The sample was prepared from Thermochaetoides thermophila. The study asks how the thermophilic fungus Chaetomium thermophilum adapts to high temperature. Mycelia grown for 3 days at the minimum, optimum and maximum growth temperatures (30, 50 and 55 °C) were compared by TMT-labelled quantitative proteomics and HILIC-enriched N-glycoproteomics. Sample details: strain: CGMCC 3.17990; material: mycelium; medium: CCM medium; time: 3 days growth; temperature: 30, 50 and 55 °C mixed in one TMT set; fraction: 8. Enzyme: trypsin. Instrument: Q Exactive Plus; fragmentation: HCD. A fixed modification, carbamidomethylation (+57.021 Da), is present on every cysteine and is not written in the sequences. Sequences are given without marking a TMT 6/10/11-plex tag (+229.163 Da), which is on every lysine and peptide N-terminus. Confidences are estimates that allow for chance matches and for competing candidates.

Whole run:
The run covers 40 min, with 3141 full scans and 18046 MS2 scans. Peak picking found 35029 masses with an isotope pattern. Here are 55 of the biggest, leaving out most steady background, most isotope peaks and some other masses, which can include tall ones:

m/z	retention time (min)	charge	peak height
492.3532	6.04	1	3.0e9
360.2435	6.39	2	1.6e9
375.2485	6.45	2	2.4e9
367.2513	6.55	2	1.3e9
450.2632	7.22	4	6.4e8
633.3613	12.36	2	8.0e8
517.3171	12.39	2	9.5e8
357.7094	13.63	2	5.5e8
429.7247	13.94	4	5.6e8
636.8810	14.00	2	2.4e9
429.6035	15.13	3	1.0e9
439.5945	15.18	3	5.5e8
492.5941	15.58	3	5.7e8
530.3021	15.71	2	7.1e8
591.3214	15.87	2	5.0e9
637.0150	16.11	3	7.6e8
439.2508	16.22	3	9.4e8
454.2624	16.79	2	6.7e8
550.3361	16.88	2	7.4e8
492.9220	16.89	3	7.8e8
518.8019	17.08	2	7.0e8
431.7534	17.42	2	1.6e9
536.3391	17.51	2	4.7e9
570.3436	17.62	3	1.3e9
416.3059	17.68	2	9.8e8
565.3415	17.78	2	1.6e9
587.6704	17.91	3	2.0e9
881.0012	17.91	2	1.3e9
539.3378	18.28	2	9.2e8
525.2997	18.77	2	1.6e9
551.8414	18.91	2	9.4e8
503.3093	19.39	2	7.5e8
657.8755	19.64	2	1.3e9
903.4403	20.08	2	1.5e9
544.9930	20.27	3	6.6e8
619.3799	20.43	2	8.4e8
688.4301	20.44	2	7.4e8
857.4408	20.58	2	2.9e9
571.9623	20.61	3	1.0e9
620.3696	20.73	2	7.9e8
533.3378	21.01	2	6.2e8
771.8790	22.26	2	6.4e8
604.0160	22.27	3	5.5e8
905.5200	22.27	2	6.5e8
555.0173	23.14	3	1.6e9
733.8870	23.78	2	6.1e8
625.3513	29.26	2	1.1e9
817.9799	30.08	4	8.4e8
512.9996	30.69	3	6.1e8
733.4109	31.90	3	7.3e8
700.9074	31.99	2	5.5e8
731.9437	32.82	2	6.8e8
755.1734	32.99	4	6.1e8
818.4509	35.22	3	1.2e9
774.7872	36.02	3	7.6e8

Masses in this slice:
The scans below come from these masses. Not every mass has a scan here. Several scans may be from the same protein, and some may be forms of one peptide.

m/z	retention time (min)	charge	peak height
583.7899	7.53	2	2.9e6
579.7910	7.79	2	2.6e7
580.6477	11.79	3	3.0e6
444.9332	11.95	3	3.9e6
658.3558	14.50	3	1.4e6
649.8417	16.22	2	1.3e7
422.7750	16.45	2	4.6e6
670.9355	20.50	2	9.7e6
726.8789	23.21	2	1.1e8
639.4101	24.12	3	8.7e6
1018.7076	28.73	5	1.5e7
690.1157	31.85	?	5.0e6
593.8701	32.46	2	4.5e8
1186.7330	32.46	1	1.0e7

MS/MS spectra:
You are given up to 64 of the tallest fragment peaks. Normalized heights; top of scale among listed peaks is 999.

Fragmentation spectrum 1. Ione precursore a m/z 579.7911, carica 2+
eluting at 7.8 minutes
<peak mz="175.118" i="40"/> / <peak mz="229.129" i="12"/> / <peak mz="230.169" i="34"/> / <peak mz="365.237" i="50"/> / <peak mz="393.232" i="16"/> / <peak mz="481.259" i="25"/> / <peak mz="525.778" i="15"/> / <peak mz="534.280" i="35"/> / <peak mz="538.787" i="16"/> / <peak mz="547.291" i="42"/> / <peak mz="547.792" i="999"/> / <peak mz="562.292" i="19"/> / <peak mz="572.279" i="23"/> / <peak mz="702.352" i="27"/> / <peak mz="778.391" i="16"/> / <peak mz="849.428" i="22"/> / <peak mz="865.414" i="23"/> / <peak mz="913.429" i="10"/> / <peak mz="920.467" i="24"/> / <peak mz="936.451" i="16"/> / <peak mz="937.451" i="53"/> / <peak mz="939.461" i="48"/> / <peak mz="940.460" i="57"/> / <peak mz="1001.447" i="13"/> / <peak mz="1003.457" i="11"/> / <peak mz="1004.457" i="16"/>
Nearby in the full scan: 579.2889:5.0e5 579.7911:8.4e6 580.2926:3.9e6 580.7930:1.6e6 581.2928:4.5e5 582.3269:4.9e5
Shortlist:
* YGM[+15.9949]GTSAAR (90%)
From: Pyruvate dehydrogenase E1 component subunit alpha, mitochondrial (CTHT_0069820, G0SHF3, Chaetomium thermophilum)
What each peak is:
  175.12 y_1
  229.13 y_2-NH3
  230.17 whole tag
  365.24 a_1
  393.23 b_1
  547.79 precursor-CH4SO^2
  562.29 y_6
  702.35 y_8-CH4SO
  778.39 b_6-CH4SO
  849.43 b_7-CH4SO
  913.43 b_7
  920.47 b_8-CH4SO

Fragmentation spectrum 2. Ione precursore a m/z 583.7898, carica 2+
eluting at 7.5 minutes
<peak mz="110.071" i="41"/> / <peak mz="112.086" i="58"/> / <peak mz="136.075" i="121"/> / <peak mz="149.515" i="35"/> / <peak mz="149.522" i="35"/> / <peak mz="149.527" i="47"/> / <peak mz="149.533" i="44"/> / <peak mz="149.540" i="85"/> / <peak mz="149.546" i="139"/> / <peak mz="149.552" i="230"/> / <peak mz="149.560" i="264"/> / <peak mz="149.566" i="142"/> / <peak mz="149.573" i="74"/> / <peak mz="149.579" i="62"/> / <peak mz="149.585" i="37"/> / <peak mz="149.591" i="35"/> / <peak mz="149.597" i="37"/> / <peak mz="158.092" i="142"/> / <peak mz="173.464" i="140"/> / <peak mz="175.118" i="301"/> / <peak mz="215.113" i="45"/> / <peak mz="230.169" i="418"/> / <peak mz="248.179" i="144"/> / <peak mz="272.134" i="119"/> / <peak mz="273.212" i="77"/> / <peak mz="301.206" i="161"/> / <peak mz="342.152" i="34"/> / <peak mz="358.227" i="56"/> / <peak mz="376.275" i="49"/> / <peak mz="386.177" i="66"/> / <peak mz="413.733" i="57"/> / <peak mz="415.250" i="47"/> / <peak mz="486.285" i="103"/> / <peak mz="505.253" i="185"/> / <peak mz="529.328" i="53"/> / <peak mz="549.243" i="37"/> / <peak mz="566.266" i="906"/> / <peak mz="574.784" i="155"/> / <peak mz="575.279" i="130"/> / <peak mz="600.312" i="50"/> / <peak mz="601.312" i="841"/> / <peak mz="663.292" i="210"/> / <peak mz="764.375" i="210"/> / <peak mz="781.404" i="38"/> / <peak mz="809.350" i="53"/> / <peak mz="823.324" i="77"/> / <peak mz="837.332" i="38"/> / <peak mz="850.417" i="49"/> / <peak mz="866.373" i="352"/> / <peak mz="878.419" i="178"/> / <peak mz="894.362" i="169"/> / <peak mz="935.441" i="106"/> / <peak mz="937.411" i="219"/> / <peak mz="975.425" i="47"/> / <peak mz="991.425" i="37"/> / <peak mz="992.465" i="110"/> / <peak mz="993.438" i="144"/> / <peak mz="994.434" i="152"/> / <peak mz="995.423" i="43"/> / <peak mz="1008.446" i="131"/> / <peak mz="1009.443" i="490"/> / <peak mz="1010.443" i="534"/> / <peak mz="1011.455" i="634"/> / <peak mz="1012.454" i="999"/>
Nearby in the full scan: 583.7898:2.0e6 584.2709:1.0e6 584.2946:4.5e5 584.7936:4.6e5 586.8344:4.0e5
Shortlist:
* AGGADYNGGR (99%)
From: Putative actin binding protein (CTHT_0010480, G0S0L9, Chaetomium thermophilum)
What each peak is:
  112.09 R-NH3 immonium
  136.08 Y immonium
  158.09 y_1-NH3
  175.12 y_1
  215.11 y_2-NH3
  230.17 whole tag
  272.13 y_3-NH3
  273.21 a_1
  301.21 b_1
  358.23 b_2
  386.18 y_4-NH3
  415.25 b_3
  486.29 b_4
  549.24 y_5-NH3
  566.27 y_5
  574.78 precursor-H2O^2
  575.28 precursor-NH3^2
  601.31 b_5
  764.38 b_6
  809.35 y_8
  850.42 a_7
  866.37 y_9
  878.42 b_7
  935.44 b_8
  975.43 b_9-NH3
  992.47 b_9

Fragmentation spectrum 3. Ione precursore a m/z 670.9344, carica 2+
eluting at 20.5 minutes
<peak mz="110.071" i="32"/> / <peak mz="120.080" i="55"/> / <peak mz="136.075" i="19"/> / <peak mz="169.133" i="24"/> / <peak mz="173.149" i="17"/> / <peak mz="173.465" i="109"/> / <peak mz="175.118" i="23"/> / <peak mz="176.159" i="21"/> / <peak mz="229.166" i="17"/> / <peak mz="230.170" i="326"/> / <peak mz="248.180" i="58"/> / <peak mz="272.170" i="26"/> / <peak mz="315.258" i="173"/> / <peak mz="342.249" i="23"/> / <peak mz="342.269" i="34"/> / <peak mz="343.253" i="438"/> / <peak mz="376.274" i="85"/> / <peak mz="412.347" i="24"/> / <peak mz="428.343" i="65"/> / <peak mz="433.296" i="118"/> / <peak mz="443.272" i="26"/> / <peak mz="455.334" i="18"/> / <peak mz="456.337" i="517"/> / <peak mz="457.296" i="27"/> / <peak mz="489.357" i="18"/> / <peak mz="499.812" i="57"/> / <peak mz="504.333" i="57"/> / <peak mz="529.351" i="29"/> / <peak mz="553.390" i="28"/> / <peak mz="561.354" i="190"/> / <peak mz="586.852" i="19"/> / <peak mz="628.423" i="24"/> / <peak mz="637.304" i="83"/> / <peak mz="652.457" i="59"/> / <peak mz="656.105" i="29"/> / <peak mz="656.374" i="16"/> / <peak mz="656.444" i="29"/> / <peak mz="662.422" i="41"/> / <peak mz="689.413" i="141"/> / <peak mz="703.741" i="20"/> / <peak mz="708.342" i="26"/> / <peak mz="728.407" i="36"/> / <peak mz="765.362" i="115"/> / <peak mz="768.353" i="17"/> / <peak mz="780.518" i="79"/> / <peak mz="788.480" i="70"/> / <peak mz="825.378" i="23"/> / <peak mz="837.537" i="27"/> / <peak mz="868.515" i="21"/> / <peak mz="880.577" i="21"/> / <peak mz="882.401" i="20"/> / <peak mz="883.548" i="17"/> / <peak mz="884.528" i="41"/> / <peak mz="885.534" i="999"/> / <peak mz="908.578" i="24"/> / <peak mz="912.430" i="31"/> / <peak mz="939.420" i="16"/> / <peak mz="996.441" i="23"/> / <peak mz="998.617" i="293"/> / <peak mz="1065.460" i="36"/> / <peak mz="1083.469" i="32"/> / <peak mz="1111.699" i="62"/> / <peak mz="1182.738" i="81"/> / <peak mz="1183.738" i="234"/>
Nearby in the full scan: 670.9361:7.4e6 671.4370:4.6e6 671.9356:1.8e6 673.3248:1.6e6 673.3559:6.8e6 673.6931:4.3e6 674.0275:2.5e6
Shortlist:
* ILPVQGAGK (99%)
From: Lethal giant larvae (Lgl)-like C-terminal domain-containing protein (CTHT_0016850, G0S2D5, Chaetomium thermophilum)
What each peak is:
  230.17 whole tag
  315.26 a_1
  343.25 b_1
  376.27 y_1
  428.34 a_2
  433.30 y_2
  443.27 y_7^2
  456.34 b_2
  499.81 y_8^2
  504.33 y_3
  553.39 b_3
  561.35 y_4
  652.46 b_4
  662.42 precursor-NH3^2
  689.41 y_5
  780.52 b_5
  788.48 y_6
  837.54 b_6
  880.58 a_7
  885.53 y_7
  908.58 b_7
  998.62 y_8

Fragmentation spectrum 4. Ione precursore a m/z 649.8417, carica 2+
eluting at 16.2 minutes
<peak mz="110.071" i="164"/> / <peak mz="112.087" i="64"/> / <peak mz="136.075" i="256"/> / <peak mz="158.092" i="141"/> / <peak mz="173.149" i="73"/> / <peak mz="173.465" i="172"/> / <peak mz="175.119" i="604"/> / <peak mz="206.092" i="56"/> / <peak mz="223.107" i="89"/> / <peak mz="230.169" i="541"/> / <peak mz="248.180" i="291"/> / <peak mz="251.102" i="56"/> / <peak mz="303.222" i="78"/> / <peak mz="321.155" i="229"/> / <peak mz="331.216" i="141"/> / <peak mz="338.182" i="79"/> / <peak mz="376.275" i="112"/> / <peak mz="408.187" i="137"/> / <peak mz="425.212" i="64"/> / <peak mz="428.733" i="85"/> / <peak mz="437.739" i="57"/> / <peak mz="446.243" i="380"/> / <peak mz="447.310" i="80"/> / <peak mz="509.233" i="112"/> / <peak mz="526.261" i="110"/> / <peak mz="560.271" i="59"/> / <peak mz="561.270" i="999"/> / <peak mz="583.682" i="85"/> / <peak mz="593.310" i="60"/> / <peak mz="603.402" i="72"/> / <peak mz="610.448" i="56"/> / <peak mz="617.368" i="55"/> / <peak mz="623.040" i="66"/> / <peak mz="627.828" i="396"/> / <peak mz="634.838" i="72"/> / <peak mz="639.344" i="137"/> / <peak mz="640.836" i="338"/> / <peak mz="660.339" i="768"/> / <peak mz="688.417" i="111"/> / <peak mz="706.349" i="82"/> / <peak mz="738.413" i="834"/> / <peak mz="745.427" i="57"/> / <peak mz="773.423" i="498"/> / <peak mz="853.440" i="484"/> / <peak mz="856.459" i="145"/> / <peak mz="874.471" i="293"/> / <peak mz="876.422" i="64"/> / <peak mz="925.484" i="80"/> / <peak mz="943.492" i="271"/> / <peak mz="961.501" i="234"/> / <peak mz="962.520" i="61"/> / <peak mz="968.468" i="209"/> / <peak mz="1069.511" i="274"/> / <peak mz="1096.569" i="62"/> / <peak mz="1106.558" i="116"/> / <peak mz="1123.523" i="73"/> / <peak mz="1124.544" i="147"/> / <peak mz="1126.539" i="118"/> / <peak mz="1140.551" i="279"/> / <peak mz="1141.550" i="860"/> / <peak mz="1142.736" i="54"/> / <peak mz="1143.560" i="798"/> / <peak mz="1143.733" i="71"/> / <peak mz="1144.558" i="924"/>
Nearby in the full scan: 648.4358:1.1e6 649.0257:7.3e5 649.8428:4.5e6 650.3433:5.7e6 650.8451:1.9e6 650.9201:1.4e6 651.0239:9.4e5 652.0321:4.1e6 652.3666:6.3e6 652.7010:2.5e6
Shortlist:
* TDDVITSYR (99%)
From: Pyruvate dehydrogenase E1 component subunit alpha, mitochondrial (CTHT_0069820, G0SHF3, Chaetomium thermophilum)
What each peak is:
  112.09 R-NH3 immonium
  136.08 Y immonium
  158.09 y_1-NH3
  175.12 y_1
  223.11 int. SY-CO
  230.17 whole tag
  251.10 int. SY
  303.22 a_1
  321.16 y_2-NH3
  331.22 b_1
  338.18 y_2
  408.19 y_3-NH3
  425.21 y_3
  446.24 b_2
  509.23 y_4-NH3
  526.26 y_4
  561.27 b_3
  639.34 y_5
  640.84 precursor-H2O^2
  660.34 b_4
  738.41 y_6
  745.43 a_5
  773.42 b_5
  853.44 y_7
  856.46 b_6-H2O
  874.47 b_6
  943.49 b_7-H2O
  961.50 b_7
  968.47 y_8
  1106.56 b_8-H2O

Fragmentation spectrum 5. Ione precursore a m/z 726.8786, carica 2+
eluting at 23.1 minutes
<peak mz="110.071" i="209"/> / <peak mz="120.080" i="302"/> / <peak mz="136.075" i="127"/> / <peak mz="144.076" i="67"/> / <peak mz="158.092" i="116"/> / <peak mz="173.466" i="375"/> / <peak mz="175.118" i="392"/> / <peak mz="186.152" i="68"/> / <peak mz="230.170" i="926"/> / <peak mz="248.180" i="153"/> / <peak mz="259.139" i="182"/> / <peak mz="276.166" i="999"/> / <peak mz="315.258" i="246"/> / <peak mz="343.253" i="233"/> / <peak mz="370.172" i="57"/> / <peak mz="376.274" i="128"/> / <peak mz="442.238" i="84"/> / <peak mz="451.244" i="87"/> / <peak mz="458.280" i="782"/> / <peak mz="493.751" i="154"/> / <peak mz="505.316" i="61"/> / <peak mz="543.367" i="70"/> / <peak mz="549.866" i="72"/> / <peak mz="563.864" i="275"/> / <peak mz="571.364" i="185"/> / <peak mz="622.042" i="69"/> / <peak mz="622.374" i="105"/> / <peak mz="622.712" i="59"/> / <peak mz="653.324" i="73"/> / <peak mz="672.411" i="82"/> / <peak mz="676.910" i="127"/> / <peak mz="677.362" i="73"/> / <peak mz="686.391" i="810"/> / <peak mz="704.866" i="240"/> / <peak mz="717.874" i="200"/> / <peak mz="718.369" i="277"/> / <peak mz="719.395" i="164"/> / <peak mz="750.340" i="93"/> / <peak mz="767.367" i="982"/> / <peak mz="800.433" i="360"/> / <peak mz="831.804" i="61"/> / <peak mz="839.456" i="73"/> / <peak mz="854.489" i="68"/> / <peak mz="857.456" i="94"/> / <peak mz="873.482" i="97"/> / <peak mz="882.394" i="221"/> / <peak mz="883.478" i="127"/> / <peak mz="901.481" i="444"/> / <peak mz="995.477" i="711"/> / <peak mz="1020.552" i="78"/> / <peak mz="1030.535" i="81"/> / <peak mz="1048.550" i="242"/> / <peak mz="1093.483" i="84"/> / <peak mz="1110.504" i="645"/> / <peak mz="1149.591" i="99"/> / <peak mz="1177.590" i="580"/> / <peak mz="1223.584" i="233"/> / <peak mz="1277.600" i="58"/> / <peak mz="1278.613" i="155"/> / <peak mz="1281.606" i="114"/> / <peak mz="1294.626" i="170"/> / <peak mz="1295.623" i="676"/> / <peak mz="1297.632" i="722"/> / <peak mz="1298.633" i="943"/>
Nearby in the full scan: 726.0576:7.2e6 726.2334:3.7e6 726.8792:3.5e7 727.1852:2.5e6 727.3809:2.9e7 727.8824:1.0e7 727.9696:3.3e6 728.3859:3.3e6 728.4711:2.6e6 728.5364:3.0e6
Shortlist:
* IDIDNTFETR (99%)
From: Vacuolar ATP synthase subunit e-like protein (CTHT_0012830, G0S198, Chaetomium thermophilum)
What each peak is:
  120.08 F immonium
  158.09 y_1-NH3
  175.12 y_1
  230.17 whole tag
  259.14 y_2-NH3
  276.17 y_2
  315.26 a_1
  343.25 b_1
  458.28 b_2
  543.37 a_3
  571.36 b_3
  653.32 y_5
  686.39 b_4
  717.87 precursor-H2O^2
  718.37 precursor-NH3^2
  750.34 y_6-NH3
  767.37 y_6
  800.43 b_5
  873.48 a_6
  882.39 y_7
  883.48 b_6-H2O
  901.48 b_6
  995.48 y_8
  1020.55 a_7
  1030.54 b_7-H2O
  1048.55 b_7
  1093.48 y_9-NH3
  1110.50 y_9
  1149.59 a_8
  1177.59 b_8

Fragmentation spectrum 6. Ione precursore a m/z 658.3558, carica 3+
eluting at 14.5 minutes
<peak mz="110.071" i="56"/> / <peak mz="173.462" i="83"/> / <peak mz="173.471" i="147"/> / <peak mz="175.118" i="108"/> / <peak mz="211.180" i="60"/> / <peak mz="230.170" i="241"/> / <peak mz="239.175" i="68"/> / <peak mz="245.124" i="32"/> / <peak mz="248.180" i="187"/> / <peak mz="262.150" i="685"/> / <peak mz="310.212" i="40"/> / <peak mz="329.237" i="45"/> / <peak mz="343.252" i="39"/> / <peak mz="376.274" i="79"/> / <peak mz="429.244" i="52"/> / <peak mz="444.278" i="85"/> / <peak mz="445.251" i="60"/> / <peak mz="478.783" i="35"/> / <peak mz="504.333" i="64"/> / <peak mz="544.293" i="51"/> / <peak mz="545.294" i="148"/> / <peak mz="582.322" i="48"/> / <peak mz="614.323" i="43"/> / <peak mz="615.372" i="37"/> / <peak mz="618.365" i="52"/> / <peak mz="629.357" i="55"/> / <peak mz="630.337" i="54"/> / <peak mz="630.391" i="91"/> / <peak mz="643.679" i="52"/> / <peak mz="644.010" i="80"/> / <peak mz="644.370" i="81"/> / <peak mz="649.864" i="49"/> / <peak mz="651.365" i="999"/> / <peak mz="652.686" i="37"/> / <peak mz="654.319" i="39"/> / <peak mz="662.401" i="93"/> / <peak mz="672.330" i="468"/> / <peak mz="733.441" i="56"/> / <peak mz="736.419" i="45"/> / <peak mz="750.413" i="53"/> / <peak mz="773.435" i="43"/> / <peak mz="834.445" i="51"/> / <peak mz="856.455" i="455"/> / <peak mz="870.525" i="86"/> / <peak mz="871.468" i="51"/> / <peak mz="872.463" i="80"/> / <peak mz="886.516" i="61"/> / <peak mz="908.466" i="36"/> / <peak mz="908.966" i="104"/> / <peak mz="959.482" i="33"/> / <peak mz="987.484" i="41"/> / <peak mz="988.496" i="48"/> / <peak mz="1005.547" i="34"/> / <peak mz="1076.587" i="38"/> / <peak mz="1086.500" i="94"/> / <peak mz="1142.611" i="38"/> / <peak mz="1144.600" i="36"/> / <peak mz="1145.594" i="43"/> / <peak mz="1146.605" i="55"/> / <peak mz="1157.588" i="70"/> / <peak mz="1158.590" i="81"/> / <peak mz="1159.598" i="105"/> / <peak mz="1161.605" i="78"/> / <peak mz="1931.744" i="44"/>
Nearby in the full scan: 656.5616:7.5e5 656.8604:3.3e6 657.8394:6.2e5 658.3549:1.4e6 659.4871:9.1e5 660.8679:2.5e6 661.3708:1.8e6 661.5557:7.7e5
Shortlist:
* LSTSLRPTTDPTPDSR (85%)
From: Putative phosphate metabolism protein (CTHT_0021440, G0S3J1, Chaetomium thermophilum)
What each peak is:
  175.12 y_1
  230.17 whole tag
  245.12 y_2-NH3
  262.15 y_2
  343.25 b_1
  444.28 b_6^2
  618.37 b_4
  651.37 b_10^2
  654.32 y_6-H2O
  672.33 y_6
  750.41 b_12^2
  856.46 b_14^2
  870.53 b_6-NH3
  1086.50 y_10

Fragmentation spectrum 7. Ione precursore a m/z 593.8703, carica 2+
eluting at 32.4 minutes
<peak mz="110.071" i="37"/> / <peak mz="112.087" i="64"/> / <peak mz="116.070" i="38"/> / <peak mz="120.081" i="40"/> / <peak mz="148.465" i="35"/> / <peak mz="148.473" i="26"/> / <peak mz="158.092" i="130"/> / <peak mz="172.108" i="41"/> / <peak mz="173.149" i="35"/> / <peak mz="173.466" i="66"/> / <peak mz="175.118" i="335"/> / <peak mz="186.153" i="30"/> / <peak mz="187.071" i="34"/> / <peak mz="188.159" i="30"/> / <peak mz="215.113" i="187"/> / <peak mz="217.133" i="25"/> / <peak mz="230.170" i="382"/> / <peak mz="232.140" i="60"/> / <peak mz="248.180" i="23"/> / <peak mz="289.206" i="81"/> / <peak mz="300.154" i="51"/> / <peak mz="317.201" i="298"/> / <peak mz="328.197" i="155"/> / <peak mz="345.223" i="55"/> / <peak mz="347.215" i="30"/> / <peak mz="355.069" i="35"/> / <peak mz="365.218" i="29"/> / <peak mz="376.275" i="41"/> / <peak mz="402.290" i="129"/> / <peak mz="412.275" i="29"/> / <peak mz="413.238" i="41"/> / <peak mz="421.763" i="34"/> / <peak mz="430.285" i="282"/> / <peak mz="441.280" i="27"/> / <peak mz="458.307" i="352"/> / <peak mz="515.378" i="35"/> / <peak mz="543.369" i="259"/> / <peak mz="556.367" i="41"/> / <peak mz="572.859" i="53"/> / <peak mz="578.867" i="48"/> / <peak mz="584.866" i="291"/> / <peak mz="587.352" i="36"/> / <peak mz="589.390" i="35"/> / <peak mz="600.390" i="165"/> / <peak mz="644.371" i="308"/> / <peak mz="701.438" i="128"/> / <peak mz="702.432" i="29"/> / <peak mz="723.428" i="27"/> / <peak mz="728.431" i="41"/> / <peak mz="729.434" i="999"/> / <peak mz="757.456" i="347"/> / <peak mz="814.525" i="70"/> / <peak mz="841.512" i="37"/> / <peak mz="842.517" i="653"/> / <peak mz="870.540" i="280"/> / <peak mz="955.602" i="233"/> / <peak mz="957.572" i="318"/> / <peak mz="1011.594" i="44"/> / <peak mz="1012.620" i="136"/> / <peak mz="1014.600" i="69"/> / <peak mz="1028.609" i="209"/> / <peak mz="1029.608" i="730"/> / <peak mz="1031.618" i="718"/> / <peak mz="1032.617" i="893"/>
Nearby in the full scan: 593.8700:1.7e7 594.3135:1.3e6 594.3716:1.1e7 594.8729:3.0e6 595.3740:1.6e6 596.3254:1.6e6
Shortlist:
* SIIGELLGR (99%)
From: Pyruvate dehydrogenase E1 component subunit alpha, mitochondrial (CTHT_0069820, G0SHF3, Chaetomium thermophilum)
What each peak is:
  112.09 R-NH3 immonium
  158.09 y_1-NH3
  175.12 y_1
  187.07 int. GE
  215.11 y_2-NH3
  230.17 whole tag
  232.14 y_2
  289.21 a_1
  300.15 int. IGE
  317.20 b_1
  328.20 y_3-NH3
  345.22 y_3
  402.29 a_2
  412.28 b_2-H2O
  413.24 int. IIGE
  430.29 b_2
  441.28 y_4-NH3
  458.31 y_4
  515.38 a_3
  543.37 b_3
  584.87 precursor-H2O^2
  587.35 y_5
  600.39 b_4
  644.37 y_6
  701.44 a_5
  729.43 b_5
  757.46 y_7
  814.53 a_6
  842.52 b_6
  870.54 y_8
  955.60 b_7
  1012.62 b_8

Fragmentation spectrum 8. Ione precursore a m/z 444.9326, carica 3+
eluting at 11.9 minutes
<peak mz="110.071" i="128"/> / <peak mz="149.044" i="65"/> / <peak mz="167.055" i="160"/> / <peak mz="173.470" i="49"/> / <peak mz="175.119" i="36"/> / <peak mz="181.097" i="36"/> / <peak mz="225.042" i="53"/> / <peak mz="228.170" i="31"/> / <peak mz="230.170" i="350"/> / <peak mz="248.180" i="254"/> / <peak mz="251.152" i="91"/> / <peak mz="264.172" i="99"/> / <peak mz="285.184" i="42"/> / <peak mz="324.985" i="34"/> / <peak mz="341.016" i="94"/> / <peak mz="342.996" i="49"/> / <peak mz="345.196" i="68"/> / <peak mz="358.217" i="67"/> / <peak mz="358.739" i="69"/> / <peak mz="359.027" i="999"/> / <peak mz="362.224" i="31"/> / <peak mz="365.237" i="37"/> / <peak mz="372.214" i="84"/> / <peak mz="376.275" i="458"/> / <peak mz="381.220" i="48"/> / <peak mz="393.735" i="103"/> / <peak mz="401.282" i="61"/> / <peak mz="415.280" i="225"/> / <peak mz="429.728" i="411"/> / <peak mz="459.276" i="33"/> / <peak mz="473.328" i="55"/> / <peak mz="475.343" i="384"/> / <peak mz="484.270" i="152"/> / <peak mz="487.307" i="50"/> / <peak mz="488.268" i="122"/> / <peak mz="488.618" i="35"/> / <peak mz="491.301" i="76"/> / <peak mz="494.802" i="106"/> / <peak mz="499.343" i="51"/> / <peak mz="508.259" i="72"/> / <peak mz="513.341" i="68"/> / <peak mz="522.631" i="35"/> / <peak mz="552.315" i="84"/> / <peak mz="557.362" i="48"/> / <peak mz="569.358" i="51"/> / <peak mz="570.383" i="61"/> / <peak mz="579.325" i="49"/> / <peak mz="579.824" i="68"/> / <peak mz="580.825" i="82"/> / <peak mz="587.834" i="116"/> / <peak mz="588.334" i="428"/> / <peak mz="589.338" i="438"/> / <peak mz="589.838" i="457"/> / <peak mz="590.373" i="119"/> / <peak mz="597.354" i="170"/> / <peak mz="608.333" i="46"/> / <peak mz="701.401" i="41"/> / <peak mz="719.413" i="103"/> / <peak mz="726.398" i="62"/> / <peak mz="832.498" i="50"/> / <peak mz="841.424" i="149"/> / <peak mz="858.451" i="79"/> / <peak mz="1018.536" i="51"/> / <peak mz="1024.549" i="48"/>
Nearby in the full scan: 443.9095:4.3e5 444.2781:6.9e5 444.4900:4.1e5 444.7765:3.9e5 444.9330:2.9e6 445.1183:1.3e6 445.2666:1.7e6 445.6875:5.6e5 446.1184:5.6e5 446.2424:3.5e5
Shortlist:
* N[+0.9840]RIEDVK (99%)
From: ATP synthase subunit 4 (CTHT_0003360, G0RZL3, Chaetomium thermophilum)
What each peak is:
  230.17 whole tag
  251.15 b_2^2
  345.20 b_1
  372.21 b_4^2
  376.28 y_1
  429.73 b_5^2
  475.34 y_2
  484.27 b_2-NH3
  494.80 y_6^2
  590.37 y_3
  597.35 b_3-NH3
  701.40 y_4-H2O
  719.41 y_4
  726.40 b_4-NH3
  832.50 y_5
  841.42 b_5-NH3
  858.45 b_5

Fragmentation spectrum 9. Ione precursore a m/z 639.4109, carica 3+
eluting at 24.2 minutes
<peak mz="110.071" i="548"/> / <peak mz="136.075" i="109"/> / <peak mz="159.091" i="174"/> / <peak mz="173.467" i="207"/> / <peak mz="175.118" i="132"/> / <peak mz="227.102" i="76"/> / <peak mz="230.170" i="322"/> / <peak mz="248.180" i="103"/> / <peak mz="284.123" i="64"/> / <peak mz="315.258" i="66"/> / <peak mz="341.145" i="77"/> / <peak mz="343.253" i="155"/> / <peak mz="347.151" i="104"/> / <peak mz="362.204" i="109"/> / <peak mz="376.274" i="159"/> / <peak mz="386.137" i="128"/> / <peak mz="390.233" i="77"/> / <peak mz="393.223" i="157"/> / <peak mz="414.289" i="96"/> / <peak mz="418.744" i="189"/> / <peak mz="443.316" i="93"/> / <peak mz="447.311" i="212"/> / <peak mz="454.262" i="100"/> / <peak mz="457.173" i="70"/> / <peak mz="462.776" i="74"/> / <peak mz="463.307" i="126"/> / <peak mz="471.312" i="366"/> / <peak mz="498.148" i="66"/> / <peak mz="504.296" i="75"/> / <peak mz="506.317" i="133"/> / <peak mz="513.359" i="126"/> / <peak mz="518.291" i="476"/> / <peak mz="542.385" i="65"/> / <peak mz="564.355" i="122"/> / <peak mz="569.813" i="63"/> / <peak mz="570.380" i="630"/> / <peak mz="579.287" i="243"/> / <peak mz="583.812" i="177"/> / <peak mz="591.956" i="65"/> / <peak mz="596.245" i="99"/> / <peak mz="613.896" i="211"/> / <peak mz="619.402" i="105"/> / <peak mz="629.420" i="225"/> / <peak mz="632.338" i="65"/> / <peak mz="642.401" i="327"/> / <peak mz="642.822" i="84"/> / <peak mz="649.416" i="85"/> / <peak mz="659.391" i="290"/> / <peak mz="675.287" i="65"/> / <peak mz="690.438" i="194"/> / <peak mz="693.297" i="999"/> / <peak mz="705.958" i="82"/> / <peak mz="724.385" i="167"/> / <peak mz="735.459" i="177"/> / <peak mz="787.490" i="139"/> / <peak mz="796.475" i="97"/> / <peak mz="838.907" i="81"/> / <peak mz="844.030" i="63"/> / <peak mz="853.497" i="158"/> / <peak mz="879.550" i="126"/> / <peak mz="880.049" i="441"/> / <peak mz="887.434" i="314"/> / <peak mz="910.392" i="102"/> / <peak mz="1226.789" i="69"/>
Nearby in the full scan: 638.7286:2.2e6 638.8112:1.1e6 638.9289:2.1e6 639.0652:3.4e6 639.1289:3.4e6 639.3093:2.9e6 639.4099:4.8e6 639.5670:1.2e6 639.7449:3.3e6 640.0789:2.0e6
Shortlist:
* LYLAPIKPDAK (99%)
From: Methyltransferase-like protein (CTHT_0016830, G0S2D3, Chaetomium thermophilum)
What each peak is:
  136.08 Y immonium
  230.17 whole tag
  284.12 int. PDA
  315.26 a_1
  343.25 b_1
  376.27 y_1
  447.31 y_2
  506.32 b_2
  613.90 y_7^2
  619.40 b_3
  629.42 b_7^2
  649.42 y_8^2
  659.39 y_4
  690.44 b_4
  705.96 y_9^2
  735.46 b_9^2
  787.49 b_5
  1226.79 y_7

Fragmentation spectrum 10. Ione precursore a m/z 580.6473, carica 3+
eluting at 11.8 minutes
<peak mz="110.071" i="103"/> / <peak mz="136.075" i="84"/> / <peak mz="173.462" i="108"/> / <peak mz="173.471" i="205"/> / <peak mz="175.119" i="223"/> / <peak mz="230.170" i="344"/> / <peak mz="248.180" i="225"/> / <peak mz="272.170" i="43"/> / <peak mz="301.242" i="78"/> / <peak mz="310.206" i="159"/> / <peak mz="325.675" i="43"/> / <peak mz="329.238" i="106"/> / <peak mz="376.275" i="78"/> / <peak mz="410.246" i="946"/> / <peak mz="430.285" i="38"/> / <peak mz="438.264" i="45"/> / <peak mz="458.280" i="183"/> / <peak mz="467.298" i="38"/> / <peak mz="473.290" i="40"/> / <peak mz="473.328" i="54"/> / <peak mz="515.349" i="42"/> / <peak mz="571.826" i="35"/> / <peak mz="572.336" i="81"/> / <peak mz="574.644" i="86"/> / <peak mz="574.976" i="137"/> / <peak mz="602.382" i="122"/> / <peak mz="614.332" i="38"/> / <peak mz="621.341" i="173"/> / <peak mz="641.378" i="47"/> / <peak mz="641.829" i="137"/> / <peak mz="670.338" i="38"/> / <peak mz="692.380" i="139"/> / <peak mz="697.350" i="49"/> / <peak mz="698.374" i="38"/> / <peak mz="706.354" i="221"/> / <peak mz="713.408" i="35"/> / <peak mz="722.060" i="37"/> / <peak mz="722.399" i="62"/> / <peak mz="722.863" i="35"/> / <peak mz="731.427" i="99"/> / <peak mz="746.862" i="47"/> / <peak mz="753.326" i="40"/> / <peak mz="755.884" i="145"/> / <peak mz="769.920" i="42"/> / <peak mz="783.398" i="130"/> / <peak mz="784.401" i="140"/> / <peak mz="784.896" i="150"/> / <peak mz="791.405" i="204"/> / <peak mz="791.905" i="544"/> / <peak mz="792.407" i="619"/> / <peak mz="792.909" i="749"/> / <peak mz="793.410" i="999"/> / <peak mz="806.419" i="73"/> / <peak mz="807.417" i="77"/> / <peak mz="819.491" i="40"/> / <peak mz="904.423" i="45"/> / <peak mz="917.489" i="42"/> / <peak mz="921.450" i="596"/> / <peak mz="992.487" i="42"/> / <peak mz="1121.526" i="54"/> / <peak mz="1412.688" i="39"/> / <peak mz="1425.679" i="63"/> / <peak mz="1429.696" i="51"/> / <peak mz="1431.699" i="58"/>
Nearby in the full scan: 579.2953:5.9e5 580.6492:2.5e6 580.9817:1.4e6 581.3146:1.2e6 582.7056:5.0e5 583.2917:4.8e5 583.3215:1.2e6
Shortlist:
* VEYANDAESKR (99%)
From: Putative actin binding protein (CTHT_0010480, G0S0L9, Chaetomium thermophilum)
What each peak is:
  136.08 Y immonium
  175.12 y_1
  230.17 whole tag
  301.24 a_1
  310.21 y_3^2
  329.24 b_1
  410.25 y_5^2
  430.29 a_2
  458.28 b_2
  515.35 y_2-NH3
  574.64 precursor-H2O^3
  574.98 precursor-NH3^3
  602.38 y_3-NH3
  621.34 b_3
  641.83 y_9^2
  692.38 b_4
  697.35 y_10-H2O^2
  706.35 y_10^2
  731.43 y_4-NH3
  806.42 b_5
  819.49 y_5
  904.42 b_6-NH3
  917.49 y_6-NH3
  921.45 b_6
  992.49 b_7
  1121.53 b_8

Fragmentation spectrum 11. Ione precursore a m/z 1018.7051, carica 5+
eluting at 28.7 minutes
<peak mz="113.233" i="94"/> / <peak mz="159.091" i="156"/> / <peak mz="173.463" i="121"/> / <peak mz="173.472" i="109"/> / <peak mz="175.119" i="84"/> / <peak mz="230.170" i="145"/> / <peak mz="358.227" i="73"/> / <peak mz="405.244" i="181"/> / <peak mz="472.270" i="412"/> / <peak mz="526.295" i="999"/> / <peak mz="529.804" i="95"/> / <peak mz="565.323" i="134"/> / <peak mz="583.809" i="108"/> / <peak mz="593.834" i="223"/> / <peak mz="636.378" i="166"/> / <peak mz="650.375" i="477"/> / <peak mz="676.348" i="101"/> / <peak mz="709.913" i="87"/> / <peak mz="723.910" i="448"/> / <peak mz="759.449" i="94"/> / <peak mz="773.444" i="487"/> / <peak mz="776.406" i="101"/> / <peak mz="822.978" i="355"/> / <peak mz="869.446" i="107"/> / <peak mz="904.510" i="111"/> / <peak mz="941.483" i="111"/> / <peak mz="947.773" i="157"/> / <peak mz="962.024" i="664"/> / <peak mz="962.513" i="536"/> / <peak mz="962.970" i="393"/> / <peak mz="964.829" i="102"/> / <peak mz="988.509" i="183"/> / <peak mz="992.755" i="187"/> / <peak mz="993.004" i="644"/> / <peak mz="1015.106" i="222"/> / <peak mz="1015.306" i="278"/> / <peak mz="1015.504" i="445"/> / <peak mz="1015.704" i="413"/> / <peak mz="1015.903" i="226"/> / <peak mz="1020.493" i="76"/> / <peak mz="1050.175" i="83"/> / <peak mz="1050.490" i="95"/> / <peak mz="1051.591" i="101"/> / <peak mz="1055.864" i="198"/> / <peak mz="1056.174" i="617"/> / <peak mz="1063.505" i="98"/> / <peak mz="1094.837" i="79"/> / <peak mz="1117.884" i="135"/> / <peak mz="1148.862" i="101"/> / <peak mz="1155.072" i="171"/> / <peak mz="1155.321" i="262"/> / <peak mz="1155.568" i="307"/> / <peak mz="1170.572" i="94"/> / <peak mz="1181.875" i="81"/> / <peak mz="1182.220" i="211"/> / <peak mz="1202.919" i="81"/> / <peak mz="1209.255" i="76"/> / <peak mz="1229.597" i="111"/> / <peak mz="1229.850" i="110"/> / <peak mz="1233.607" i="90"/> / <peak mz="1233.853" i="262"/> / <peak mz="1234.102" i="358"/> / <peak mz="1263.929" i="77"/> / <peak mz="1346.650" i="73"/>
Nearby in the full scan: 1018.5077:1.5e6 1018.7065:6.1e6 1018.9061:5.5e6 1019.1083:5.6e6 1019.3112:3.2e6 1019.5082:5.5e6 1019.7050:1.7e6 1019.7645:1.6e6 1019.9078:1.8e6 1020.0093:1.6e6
Shortlist: unidentified

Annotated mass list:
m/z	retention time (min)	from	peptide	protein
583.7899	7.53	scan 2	AGGADYNGGR	Putative actin binding protein (G0S0L9)
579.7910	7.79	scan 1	YGM[+15.9949]GTSAAR	CTHT_0069820
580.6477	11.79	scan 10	VEYANDAESKR	Putative actin binding protein (G0S0L9)
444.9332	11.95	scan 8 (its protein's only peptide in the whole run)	N[+0.9840]RIEDVK	ATP synthase subunit 4 (G0RZL3) (rests on one peptide)
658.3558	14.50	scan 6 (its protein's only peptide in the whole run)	LSTSLRPTTDPTPDSR	Putative phosphate metabolism protein (G0S3J1) (rests on one peptide)
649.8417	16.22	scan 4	TDDVITSYR	CTHT_0069820
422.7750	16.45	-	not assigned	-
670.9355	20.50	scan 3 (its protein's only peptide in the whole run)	ILPVQGAGK	Lethal giant larvae (Lgl)-like C-terminal domain-containing protein (G0S2D5) (rests on one peptide)
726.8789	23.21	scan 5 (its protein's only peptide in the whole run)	IDIDNTFETR	Vacuolar ATP synthase subunit e-like protein (G0S198) (rests on one peptide)
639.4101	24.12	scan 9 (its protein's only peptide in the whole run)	LYLAPIKPDAK	Methyltransferase-like protein (G0S2D3) (rests on one peptide)
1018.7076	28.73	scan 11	not assigned	-
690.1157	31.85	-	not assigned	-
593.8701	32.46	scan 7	SIIGELLGR	CTHT_0069820
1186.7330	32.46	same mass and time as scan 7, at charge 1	SIIGELLGR	CTHT_0069820

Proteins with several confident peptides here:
- Scans 1, 4 and 7: 3 peptides of Pyruvate dehydrogenase E1 component subunit alpha, mitochondrial (CTHT_0069820, G0SHF3, Chaetomium thermophilum). These scans cover residues 130-138, 152-160 and 246-254 of its 411 residues.
- Scans 2 and 10: 2 peptides of Putative actin binding protein (CTHT_0010480, G0S0L9, Chaetomium thermophilum). These scans cover residues 67-77 and 136-145 of its 336 residues.